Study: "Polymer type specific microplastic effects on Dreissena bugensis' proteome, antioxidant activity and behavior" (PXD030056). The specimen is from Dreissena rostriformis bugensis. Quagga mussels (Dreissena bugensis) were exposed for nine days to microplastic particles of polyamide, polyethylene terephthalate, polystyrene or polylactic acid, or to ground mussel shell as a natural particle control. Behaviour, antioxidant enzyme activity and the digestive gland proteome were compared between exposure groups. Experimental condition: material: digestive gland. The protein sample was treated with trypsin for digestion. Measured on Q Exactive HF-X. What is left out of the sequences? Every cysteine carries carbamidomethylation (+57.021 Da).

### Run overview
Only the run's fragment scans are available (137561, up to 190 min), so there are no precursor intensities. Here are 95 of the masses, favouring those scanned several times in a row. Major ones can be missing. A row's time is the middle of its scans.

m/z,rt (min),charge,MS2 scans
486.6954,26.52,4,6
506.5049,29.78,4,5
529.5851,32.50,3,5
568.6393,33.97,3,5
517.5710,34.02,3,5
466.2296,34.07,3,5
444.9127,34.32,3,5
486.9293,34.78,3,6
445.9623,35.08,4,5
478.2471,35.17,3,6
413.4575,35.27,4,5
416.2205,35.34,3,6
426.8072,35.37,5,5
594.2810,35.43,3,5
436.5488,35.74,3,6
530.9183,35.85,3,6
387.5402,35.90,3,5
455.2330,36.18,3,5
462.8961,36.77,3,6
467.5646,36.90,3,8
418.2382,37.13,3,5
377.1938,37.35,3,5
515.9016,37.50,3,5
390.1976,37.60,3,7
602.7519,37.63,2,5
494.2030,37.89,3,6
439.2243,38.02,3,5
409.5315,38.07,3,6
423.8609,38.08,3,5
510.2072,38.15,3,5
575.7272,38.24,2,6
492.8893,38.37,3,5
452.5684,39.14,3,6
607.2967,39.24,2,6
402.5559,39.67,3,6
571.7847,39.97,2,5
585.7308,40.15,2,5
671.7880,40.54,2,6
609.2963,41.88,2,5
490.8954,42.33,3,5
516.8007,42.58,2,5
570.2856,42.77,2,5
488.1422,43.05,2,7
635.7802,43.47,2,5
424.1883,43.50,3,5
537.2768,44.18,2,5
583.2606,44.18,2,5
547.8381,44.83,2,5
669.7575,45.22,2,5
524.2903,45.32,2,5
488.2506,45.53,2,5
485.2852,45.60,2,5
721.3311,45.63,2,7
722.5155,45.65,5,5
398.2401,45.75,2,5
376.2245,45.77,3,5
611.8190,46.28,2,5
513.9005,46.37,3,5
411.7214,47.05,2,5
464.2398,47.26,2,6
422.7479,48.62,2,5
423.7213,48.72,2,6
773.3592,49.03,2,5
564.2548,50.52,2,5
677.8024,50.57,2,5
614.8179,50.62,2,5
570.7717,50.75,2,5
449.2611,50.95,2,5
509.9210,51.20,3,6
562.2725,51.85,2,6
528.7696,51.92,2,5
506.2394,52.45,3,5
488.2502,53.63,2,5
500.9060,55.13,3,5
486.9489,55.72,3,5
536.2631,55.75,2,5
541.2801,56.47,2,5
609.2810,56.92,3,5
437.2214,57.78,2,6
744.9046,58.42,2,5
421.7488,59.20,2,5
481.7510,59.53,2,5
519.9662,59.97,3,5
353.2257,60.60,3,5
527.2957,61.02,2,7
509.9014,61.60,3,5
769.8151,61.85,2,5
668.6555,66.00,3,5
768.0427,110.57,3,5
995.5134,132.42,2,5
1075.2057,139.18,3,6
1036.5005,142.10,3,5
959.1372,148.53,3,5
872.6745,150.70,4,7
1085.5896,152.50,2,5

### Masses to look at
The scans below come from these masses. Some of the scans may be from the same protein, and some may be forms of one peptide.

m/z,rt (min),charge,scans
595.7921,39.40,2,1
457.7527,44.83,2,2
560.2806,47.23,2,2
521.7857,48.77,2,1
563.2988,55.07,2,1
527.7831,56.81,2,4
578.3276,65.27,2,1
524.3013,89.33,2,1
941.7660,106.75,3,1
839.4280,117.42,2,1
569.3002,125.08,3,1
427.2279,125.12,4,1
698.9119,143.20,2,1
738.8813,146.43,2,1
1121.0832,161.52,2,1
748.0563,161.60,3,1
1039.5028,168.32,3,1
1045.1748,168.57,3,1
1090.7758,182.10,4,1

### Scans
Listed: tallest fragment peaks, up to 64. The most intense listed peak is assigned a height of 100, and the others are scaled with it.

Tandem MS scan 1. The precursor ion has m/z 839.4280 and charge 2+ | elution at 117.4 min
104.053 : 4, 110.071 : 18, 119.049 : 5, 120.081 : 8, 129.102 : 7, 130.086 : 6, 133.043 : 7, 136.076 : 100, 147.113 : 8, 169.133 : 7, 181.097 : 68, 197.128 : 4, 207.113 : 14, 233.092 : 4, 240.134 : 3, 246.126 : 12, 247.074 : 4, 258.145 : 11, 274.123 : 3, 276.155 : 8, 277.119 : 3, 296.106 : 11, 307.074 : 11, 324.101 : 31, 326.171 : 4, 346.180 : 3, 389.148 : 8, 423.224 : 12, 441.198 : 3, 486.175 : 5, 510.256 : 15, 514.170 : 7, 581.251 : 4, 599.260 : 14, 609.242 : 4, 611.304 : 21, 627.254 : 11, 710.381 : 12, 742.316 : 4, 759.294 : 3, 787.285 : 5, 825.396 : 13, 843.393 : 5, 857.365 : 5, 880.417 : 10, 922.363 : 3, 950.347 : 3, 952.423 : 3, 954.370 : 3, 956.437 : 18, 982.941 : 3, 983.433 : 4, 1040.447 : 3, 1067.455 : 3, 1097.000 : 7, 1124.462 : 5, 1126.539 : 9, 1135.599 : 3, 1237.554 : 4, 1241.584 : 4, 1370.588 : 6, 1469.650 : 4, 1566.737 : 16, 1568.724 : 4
First choice: KALKLHCEDGNHQK
Match probability: 0.60
Annotated peaks:
147.113	y1
1124.462	y9
1237.554	y10
129.102	y1-H2O
130.086	y1-NH3
258.145	y2-NH3
110.071	Imm-H
133.043	Imm-C(cam)

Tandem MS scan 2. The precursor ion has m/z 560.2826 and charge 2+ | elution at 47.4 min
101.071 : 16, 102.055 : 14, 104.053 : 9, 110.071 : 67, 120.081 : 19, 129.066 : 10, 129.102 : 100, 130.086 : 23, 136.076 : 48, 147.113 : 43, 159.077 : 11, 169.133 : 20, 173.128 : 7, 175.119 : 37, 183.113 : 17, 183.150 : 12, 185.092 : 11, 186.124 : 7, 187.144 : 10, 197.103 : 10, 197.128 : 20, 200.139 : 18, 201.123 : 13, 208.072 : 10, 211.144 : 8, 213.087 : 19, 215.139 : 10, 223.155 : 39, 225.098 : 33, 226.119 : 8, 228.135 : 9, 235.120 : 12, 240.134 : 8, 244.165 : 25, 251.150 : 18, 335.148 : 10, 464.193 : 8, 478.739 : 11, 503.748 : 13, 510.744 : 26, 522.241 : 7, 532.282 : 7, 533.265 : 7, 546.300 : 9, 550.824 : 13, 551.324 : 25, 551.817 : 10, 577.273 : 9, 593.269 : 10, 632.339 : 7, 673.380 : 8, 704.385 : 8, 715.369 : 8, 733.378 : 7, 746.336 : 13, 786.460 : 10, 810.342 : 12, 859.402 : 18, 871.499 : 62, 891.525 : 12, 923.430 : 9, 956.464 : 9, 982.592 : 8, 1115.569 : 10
First choice: VPLM(ox)ECVQK
Match probability: 0.60
Annotated peaks:
147.113	y1
810.342	y6
923.430	y7
510.744	y8²⁺
197.128	b2
129.102	y1-H2O
130.086	y1-NH3
169.133	a2
101.071	Imm-Q
102.055	Imm-E
104.053	Imm-M

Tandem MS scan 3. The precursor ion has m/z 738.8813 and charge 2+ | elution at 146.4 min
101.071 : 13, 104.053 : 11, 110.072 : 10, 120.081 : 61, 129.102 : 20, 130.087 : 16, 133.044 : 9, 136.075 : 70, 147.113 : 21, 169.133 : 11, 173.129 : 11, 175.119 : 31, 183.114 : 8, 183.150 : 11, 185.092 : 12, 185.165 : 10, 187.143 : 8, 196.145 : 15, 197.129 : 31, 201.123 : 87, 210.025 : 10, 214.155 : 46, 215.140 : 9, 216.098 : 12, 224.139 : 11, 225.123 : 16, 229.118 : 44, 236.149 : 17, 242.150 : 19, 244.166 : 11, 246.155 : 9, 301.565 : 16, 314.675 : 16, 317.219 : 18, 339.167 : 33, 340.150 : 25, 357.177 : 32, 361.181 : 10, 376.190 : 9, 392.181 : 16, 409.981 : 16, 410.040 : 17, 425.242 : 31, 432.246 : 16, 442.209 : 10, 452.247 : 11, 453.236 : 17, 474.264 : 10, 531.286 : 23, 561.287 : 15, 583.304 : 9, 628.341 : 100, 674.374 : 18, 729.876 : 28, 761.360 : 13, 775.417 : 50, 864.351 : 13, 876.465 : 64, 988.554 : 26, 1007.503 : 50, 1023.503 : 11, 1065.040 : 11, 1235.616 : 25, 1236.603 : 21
First choice: QLDIMTTLEDAVK
Match probability: 0.99
Annotated peaks:
147.113	y1
317.219	y3
432.246	y4
561.287	y5
674.374	y6
775.417	y7
876.465	y8
1007.503	y9
1235.616	y11
242.150	b2
357.177	b3
129.102	y1-H2O
130.087	y1-NH3
224.139	b2-H2O
225.123	b2-NH3
339.167	b3-H2O
340.150	b3-NH3
452.247	b4-H2O
453.236	b4-NH3
101.071	a1
214.155	a2
729.876	p-H2O²⁺
104.053	Imm-M

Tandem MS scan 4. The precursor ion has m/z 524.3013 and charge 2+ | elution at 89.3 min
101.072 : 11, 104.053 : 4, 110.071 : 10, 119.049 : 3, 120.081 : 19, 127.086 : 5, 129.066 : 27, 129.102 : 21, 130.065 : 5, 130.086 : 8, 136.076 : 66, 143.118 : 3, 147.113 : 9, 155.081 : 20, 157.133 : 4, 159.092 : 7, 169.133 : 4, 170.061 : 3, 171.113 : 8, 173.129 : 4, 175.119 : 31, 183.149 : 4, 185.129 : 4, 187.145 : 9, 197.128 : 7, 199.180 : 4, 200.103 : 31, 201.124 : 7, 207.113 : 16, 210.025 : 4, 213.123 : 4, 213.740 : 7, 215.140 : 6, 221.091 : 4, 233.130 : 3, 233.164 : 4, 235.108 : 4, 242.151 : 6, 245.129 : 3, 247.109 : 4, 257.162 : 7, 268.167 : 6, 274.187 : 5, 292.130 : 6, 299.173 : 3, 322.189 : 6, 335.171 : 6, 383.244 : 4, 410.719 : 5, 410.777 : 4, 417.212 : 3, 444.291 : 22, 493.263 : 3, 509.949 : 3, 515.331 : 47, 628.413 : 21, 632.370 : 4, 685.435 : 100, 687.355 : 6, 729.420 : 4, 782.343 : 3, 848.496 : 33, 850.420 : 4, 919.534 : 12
First choice: GAAYGLAGLVR
Match probability: 0.99
Annotated peaks:
175.119	y1
274.187	y2
444.291	y4
515.331	y5
628.413	y6
685.435	y7
848.496	y8
919.534	y9
129.066	b2
200.103	b3
257.162	y2-NH3
101.072	a2
143.118	int. GL-CO
157.133	int. LA-CO
171.113	int. GL
185.129	int. LA
207.113	int. AY-CO
221.091	int. YG
235.108	int. AY
242.151	int. GLA
292.130	int. AYG
299.173	int. GLAG
136.076	Imm-Y

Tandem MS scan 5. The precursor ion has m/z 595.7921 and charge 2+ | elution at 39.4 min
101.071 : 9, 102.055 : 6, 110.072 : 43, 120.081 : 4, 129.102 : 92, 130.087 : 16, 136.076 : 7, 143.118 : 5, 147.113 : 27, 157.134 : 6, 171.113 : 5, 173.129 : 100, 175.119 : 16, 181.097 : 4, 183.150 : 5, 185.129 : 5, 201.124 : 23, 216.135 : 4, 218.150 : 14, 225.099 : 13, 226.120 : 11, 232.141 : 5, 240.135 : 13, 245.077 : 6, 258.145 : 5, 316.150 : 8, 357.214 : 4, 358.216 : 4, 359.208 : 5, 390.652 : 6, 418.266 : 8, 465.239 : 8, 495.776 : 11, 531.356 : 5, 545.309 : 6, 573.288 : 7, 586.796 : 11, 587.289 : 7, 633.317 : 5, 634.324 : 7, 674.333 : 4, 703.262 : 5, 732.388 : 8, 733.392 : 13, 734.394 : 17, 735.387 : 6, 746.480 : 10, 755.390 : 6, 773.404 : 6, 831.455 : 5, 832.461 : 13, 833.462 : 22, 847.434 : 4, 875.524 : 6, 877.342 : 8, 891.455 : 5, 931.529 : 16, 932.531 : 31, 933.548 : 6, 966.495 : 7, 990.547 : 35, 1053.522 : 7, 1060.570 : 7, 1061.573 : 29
First choice: no peptide assigned
Some peaks fit a peptide that may have been co-isolated: TVDESKITVAK (2+), giving y1 147.113, b2 201.124, y2 218.150, b3 316.150, y4 418.266, y7 746.480, b7 773.404, y8 875.524, y9 990.547

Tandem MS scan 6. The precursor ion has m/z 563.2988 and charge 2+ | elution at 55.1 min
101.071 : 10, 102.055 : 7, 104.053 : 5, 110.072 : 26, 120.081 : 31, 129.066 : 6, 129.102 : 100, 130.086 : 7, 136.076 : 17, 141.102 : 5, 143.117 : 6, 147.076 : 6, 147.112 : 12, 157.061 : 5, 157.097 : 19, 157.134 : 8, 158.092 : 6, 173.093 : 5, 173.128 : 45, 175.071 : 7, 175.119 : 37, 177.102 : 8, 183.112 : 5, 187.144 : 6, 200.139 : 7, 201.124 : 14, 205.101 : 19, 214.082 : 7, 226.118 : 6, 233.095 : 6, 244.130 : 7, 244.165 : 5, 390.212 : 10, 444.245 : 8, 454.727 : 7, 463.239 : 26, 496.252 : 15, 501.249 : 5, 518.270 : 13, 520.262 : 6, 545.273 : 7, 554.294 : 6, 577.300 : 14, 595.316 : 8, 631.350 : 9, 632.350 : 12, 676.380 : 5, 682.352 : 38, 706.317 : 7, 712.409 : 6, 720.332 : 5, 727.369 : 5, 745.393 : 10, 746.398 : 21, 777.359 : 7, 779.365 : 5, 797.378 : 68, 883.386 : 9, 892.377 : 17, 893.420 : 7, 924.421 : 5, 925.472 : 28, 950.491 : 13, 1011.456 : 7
First choice: SLKDSVSSFR
Match probability: 0.95
Annotated peaks:
175.119	y1
496.252	y4
595.316	y5
682.352	y6
797.378	y7
925.472	y8
463.239	y8²⁺
201.124	b2
444.245	b4
158.092	y1-NH3
779.365	y7-H2O
454.727	y8-NH3²⁺
183.112	b2-H2O
173.128	a2
554.294	p-H2O²⁺
147.076	int. SS-CO
157.061	int. SS-H2O
175.071	int. SS
244.130	int. KD
120.081	Imm-F

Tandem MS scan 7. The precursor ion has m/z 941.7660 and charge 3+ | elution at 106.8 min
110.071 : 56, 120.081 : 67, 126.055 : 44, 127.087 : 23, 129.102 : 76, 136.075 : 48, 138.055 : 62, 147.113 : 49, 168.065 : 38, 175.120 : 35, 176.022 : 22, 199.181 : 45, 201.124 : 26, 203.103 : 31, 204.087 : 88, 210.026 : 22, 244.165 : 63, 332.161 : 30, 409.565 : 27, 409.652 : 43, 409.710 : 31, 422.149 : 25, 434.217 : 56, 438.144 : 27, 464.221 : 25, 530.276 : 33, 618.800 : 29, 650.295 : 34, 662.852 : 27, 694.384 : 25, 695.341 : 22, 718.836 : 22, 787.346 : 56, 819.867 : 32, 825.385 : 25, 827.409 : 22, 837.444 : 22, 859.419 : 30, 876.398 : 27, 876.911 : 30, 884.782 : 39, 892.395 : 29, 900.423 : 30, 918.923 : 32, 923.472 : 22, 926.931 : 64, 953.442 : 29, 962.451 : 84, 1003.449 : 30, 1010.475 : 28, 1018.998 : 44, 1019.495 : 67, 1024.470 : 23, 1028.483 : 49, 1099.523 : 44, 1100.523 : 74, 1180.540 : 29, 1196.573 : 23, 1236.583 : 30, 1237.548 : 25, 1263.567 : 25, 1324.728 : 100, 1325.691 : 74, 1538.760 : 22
First choice: no confident match

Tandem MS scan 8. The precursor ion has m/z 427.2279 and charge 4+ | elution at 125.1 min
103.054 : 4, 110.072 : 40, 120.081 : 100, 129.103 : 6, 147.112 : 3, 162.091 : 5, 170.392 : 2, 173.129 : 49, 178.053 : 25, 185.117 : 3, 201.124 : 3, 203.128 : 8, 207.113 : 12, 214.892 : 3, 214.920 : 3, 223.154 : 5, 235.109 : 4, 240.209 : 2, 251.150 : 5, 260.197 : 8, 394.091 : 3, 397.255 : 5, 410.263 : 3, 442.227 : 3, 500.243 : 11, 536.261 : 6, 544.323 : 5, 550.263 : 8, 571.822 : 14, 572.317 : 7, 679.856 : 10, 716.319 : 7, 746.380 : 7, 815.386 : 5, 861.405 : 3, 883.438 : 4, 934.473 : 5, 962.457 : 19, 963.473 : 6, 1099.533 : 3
First choice: FSITDLRDDVFHLK
Match probability: 0.99
Annotated peaks:
147.112	y1
260.197	y2
397.255	y3
544.323	y4
571.822	y9²⁺
679.856	y11²⁺
235.109	b2
129.103	y1-H2O
207.113	a2
173.129	int. SI-CO
201.124	int. SI
223.154	int. HL-CO
251.150	int. HL
500.243	int. DLRD
110.072	Imm-H
120.081	Imm-F

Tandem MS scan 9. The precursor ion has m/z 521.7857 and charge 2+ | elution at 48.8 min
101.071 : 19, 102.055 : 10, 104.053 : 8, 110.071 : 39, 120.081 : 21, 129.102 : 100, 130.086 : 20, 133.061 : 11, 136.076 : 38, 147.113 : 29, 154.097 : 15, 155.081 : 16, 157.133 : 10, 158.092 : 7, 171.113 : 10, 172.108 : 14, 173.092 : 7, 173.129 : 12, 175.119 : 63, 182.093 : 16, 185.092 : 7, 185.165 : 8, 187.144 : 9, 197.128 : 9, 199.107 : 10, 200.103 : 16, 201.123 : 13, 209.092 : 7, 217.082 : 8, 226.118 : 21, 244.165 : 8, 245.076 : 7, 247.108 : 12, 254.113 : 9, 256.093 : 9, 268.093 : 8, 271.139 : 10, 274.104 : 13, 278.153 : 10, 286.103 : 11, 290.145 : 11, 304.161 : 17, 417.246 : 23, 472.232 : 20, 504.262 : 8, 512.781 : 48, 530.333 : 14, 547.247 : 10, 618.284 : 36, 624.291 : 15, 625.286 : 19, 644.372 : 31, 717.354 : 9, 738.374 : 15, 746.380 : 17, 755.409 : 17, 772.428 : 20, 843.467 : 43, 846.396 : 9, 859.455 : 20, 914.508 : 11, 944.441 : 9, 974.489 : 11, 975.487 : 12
First choice: QAAQNLIER
Match probability: 0.99
Annotated peaks:
175.119	y1
304.161	y2
417.246	y3
530.333	y4
644.372	y5
772.428	y6
843.467	y7
914.508	y8
200.103	b2
271.139	b3
158.092	y1-NH3
755.409	y6-NH3
182.093	b2-H2O
254.113	b3-NH3
101.071	a1
172.108	a2
512.781	p-H2O²⁺
102.055	Imm-E

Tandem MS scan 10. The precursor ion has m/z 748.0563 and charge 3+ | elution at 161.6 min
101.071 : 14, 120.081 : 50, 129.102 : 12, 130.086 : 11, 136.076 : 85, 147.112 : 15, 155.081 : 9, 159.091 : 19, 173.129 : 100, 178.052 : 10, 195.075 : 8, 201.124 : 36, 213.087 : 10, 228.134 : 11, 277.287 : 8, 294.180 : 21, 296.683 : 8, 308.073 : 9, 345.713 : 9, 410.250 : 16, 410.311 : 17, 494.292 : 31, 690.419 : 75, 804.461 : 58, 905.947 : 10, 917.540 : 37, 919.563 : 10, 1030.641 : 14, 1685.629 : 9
First choice: SISSGWQNTSYLINPVSLFK picked at isotope +1
Match probability: 0.85
Annotated peaks:
147.112	y1
294.180	y2
494.292	y4
690.419	y6
345.713	y6²⁺
804.461	y7
917.540	y8
1030.641	y9
201.124	b2
129.102	y1-H2O
130.086	y1-NH3
173.129	a2
228.134	int. IN
101.071	Imm-Q
120.081	Imm-F
136.076	Imm-Y
159.091	Imm-W

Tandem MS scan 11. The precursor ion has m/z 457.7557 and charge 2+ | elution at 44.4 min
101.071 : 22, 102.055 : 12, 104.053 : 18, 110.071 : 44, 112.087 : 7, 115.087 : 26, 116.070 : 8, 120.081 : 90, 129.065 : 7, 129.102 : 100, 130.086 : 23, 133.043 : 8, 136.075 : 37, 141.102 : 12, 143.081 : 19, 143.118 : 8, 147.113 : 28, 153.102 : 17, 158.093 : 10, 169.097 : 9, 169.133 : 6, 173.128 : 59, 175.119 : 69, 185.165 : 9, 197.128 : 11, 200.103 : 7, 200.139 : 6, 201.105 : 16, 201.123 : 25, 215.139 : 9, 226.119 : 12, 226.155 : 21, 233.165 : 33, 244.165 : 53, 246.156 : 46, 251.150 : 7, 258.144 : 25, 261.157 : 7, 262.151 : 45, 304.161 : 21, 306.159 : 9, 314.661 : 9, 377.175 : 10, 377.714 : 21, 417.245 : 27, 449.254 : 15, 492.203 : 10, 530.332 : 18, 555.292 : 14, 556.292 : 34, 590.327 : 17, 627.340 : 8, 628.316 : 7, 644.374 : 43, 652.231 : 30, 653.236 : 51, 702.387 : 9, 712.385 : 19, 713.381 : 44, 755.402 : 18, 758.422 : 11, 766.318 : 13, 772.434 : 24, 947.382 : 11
Relative to scan 9, this peptide measures about 128.06 Da lighter. Shared peaks include that scan's y1, y2, y3, y4, y5 and y6. Shifted by that mass: scan 9's b3 to 143.081 (b2 here).
First choice: AAQNLIER
Match probability: 0.99
Annotated peaks:
175.119	y1
304.161	y2
417.245	y3
530.332	y4
644.374	y5
772.434	y6
143.081	b2
158.093	y1-NH3
627.340	y5-NH3
755.402	y6-NH3
377.714	y6-H2O²⁺
115.087	a2
101.071	Imm-Q
102.055	Imm-E
112.087	Imm-R-NH3

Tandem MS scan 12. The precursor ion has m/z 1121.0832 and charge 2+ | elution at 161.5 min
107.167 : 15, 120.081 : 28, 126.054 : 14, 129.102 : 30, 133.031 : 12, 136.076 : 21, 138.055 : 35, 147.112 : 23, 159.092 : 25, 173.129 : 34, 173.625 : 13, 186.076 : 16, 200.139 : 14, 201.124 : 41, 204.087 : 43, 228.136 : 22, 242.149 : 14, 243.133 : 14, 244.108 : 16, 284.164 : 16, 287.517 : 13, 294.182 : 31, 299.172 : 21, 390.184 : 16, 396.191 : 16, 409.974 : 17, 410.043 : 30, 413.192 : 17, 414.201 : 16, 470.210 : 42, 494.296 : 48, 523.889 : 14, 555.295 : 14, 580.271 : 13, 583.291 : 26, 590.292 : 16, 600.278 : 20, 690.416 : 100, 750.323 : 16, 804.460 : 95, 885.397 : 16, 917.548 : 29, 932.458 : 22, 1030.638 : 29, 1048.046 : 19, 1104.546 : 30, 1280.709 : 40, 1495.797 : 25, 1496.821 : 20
First choice: SISSGWQNTSYLINPVSLFK
Match probability: 0.99
Annotated peaks:
147.112	y1
294.182	y2
494.296	y4
690.416	y6
804.460	y7
917.548	y8
1030.638	y9
1280.709	y11
1495.797	y13
201.124	b2
129.102	y1-H2O
414.201	b5-H2O
600.278	b6-H2O
173.129	a2
200.139	int. IN-CO
228.136	int. IN
244.108	int. GW
120.081	Imm-F
136.076	Imm-Y
159.092	Imm-W

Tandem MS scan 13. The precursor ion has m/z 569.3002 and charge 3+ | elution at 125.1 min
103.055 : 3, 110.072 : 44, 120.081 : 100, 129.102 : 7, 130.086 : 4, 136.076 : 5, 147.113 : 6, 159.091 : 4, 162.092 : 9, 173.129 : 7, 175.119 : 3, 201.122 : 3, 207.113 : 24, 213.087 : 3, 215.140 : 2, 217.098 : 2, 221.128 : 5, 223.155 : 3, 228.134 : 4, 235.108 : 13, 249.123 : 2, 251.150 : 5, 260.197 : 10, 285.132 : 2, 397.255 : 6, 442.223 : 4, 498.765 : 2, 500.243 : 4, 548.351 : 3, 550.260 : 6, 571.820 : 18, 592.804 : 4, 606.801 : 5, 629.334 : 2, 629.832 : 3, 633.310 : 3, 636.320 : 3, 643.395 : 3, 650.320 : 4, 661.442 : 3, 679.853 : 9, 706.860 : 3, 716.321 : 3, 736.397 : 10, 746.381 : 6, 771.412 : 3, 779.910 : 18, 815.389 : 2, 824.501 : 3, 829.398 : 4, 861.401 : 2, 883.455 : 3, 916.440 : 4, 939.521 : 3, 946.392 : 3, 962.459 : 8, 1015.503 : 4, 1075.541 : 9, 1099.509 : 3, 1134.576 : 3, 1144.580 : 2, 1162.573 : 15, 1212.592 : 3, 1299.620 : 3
Same neutral mass as scan 8, at another charge and at about the same time. The peaks in common include that scan's b2, y1, y2, y3, y9²⁺ and y11²⁺.
First choice: FSITDLRDDVFHLK
Match probability: 0.99
Annotated peaks:
147.113	y1
260.197	y2
397.255	y3
643.395	y5
571.820	y9²⁺
629.334	y10²⁺
679.853	y11²⁺
736.397	y12²⁺
779.910	y13²⁺
235.108	b2
1162.573	b10
129.102	y1-H2O
130.086	y1-NH3
217.098	b2-H2O
207.113	a2
1134.576	a10
173.129	int. SI-CO
201.122	int. SI
215.140	int. IT
223.155	int. HL-CO
251.150	int. HL
285.132	int. FH
500.243	int. DLRD
110.072	Imm-H
120.081	Imm-F
629.832	y10²⁺ isotope

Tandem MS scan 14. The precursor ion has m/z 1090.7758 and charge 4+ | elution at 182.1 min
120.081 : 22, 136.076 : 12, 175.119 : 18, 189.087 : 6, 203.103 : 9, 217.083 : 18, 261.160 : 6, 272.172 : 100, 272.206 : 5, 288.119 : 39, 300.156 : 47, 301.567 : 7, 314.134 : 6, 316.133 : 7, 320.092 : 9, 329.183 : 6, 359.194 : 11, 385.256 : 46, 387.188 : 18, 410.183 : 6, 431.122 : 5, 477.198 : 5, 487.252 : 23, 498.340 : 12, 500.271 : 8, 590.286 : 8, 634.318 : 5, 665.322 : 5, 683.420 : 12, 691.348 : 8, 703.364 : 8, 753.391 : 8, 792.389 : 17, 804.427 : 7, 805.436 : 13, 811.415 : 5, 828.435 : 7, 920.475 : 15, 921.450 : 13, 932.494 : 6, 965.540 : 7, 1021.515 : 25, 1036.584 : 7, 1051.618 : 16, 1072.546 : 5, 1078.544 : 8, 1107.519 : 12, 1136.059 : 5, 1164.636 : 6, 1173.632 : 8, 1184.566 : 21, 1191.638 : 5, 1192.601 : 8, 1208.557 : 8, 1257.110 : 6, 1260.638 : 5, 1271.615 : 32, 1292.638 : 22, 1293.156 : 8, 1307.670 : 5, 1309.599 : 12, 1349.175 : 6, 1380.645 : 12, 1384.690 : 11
First choice: unknown

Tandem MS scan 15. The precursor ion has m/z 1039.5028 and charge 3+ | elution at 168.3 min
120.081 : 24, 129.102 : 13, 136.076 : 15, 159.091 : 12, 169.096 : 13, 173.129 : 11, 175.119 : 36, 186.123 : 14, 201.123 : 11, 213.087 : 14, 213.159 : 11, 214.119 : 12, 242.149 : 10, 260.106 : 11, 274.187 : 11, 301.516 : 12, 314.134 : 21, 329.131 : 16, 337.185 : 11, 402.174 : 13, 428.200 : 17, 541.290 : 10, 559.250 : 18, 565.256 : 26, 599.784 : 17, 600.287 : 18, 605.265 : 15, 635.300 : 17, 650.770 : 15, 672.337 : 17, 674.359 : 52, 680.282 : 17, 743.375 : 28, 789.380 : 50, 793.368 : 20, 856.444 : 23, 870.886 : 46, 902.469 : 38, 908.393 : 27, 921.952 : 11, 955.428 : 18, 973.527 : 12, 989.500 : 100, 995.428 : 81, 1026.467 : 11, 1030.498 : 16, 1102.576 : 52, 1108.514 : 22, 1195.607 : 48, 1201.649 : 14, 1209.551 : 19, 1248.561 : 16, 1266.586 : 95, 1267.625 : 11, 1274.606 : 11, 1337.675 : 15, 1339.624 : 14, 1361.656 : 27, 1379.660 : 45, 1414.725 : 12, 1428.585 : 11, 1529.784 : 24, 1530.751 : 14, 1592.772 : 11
First choice: MGAEAVLALMDATPDTPACVISLDGNQTVR
Match probability: 0.99
Annotated peaks:
175.119	y1
274.187	y2
674.359	y6
789.380	y7
902.469	y8
989.500	y9
1102.576	y10
1201.649	y11
1529.784	y14
921.952	y17²⁺
260.106	b3
559.250	b6
672.337	b7
743.375	b8
1274.606	b13
1414.725	y13-H2O
314.134	int. TPD

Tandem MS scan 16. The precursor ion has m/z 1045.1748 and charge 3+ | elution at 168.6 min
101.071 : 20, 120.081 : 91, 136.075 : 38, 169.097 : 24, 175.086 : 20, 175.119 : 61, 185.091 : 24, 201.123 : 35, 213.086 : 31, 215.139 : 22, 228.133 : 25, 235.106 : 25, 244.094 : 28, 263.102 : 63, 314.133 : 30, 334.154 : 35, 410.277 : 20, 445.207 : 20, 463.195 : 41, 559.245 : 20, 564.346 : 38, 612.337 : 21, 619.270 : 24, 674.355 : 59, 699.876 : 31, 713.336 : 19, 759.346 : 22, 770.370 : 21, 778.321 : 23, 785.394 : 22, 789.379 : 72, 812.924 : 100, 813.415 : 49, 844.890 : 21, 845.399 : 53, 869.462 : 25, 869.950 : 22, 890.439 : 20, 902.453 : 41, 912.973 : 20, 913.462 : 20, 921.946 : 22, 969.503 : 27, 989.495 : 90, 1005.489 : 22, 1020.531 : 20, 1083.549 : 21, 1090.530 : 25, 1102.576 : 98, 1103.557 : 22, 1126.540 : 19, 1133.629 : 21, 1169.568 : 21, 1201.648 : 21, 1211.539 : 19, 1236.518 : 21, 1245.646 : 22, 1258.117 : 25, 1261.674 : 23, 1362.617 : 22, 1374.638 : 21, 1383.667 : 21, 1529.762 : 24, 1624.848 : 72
First choice: MGAEAVLALM(ox)DATPDTPACVISLDGNQTVR picked at isotope +1
Match probability: 0.90
Annotated peaks:
175.119	y1
674.355	y6
789.379	y7
902.453	y8
989.495	y9
1102.576	y10
1201.648	y11
1529.762	y14
921.946	y17²⁺
559.245	b6
314.133	int. TPD
101.071	Imm-Q

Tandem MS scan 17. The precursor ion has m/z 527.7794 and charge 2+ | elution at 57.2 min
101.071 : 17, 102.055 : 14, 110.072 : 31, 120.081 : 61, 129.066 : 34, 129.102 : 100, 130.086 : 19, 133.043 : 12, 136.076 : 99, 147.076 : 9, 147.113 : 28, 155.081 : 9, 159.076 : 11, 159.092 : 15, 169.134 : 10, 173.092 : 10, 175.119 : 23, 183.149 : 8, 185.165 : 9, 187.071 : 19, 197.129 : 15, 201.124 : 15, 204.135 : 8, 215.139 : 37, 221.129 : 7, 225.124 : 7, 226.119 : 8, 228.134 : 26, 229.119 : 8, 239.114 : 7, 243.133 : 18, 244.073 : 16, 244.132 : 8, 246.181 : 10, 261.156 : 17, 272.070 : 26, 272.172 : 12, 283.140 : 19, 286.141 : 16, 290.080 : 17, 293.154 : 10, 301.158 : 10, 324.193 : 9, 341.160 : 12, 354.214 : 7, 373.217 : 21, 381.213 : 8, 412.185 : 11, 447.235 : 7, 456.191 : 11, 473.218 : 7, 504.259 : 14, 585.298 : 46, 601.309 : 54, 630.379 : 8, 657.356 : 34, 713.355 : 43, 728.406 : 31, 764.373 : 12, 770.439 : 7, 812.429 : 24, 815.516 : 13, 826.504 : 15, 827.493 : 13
First choice: ELVGAPDTPR
Match probability: 0.99
Annotated peaks:
175.119	y1
272.172	y2
373.217	y3
585.298	y5
293.154	y5²⁺
713.355	y7
812.429	y8
243.133	b2
225.124	b2-H2O
324.193	b3-H2O
381.213	b4-H2O
102.055	a1
215.139	a2
226.119	int. GAP
228.134	int. VGA

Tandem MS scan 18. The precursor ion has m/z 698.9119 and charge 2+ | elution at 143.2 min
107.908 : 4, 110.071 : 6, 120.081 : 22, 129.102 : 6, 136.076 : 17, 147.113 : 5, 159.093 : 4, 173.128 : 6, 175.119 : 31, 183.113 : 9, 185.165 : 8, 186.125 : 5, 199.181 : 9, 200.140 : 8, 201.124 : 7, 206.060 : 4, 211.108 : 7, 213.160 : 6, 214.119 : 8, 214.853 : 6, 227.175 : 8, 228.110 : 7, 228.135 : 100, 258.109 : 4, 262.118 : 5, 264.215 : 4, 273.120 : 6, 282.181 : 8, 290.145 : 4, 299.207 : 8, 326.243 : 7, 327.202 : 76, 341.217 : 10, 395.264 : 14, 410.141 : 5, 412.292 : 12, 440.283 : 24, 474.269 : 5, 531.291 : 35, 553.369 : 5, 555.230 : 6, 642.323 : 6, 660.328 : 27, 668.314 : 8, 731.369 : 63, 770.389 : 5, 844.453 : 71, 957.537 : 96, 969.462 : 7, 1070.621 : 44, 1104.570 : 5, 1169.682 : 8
First choice: no confident match

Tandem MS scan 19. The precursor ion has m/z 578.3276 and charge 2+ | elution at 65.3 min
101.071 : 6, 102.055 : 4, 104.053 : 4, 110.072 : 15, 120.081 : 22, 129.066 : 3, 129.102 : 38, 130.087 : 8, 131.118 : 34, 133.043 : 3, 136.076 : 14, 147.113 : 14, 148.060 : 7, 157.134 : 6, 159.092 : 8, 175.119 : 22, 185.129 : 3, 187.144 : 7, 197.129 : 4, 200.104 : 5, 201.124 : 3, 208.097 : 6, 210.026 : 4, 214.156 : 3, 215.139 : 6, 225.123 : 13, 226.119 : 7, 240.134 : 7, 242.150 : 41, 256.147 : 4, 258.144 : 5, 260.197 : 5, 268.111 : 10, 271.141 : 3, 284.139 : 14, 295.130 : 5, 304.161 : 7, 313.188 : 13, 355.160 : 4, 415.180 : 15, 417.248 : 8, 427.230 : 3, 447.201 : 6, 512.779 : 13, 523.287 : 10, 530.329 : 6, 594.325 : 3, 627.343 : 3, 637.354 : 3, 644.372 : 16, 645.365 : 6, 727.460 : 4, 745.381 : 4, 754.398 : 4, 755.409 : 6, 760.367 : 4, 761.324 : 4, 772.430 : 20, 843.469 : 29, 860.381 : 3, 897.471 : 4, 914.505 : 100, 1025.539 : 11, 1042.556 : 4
Relative to scan 9, this peptide measures about 113.08 Da heavier. Recurring here: that scan's y1, y2, y3, y4, y5, y6, y7 and y8. Shifted by that mass: scan 9's b2 to 313.188 (b3 here).
First choice: LQAAQNLIER
Match probability: 0.99
Annotated peaks:
175.119	y1
304.161	y2
417.248	y3
530.329	y4
644.372	y5
772.430	y6
843.469	y7
914.505	y8
1042.556	y9
242.150	b2
313.188	b3
627.343	y5-NH3
755.409	y6-NH3
897.471	y8-NH3
1025.539	y9-NH3
512.779	y9-H2O²⁺
225.123	b2-NH3
214.156	a2
200.104	int. QA
271.141	int. QAA
427.230	int. AQNL
101.071	Imm-Q
102.055	Imm-E

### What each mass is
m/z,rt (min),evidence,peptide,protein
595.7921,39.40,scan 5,no label,-
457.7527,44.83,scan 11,AAQNLIER,ATP-dependent 6-phosphofructokinase (A0A9D4NMT4)
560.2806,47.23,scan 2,VPLM(ox)ECVQK (uncertain),"ATP-dependent 6-phosphofructokinase (A0A9D4NMT4), if the peptide is right"
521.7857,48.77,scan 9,QAAQNLIER,ATP-dependent 6-phosphofructokinase (A0A9D4NMT4)
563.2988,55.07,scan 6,SLKDSVSSFR,Major facilitator superfamily (MFS) profile domain-containing protein (A0A9D4IZ17)
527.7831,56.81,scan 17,ELVGAPDTPR,Major facilitator superfamily (MFS) profile domain-containing protein (A0A9D4IZ17)
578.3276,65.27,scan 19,LQAAQNLIER,ATP-dependent 6-phosphofructokinase (A0A9D4NMT4)
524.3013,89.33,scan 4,GAAYGLAGLVR,Uncharacterized protein (A0A9D4N196)
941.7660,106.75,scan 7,no label,-
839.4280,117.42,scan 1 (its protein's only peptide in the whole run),KALKLHCEDGNHQK (uncertain),"Uncharacterized protein (A0A9D4BJU3), if the peptide is right (rests on one peptide)"
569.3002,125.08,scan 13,FSITDLRDDVFHLK,ATP-dependent 6-phosphofructokinase (A0A9D4NMT4)
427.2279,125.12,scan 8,FSITDLRDDVFHLK,ATP-dependent 6-phosphofructokinase (A0A9D4NMT4)
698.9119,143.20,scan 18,no label,-
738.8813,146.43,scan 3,QLDIMTTLEDAVK,Uncharacterized protein (A0A9D4N196)
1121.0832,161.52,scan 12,SISSGWQNTSYLINPVSLFK,Major facilitator superfamily (MFS) profile domain-containing protein (A0A9D4IZ17)
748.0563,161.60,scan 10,SISSGWQNTSYLINPVSLFK picked at isotope +1,Major facilitator superfamily (MFS) profile domain-containing protein (A0A9D4IZ17)
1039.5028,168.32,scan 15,MGAEAVLALMDATPDTPACVISLDGNQTVR,ATP-dependent 6-phosphofructokinase (A0A9D4NMT4)
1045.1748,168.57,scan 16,MGAEAVLALM(ox)DATPDTPACVISLDGNQTVR picked at isotope +1,ATP-dependent 6-phosphofructokinase (A0A9D4NMT4)
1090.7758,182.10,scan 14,no label,-

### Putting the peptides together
- Scans 3 and 4: 2 peptides of Uncharacterized protein (DPMN_011196, A0A9D4N196, Dreissena polymorpha). These scans cover residues 15-25 and 34-46 of its 84 residues.
- Scans 6, 10, 12 and 17: 3 peptides of Major facilitator superfamily (MFS) profile domain-containing protein (DPMN_167899, A0A9D4IZ17, Dreissena polymorpha). These scans cover residues 74-93 and 255-274 of its 470 residues.
- Scans 8, 9, 11, 13, 15, 16 and 19: 5 peptides of ATP-dependent 6-phosphofructokinase (DPMN_022614, A0A9D4NMT4, Dreissena polymorpha). These scans cover residues 115-124, 332-361 and 634-647 of its 813 residues. Scan 2 may belong here too.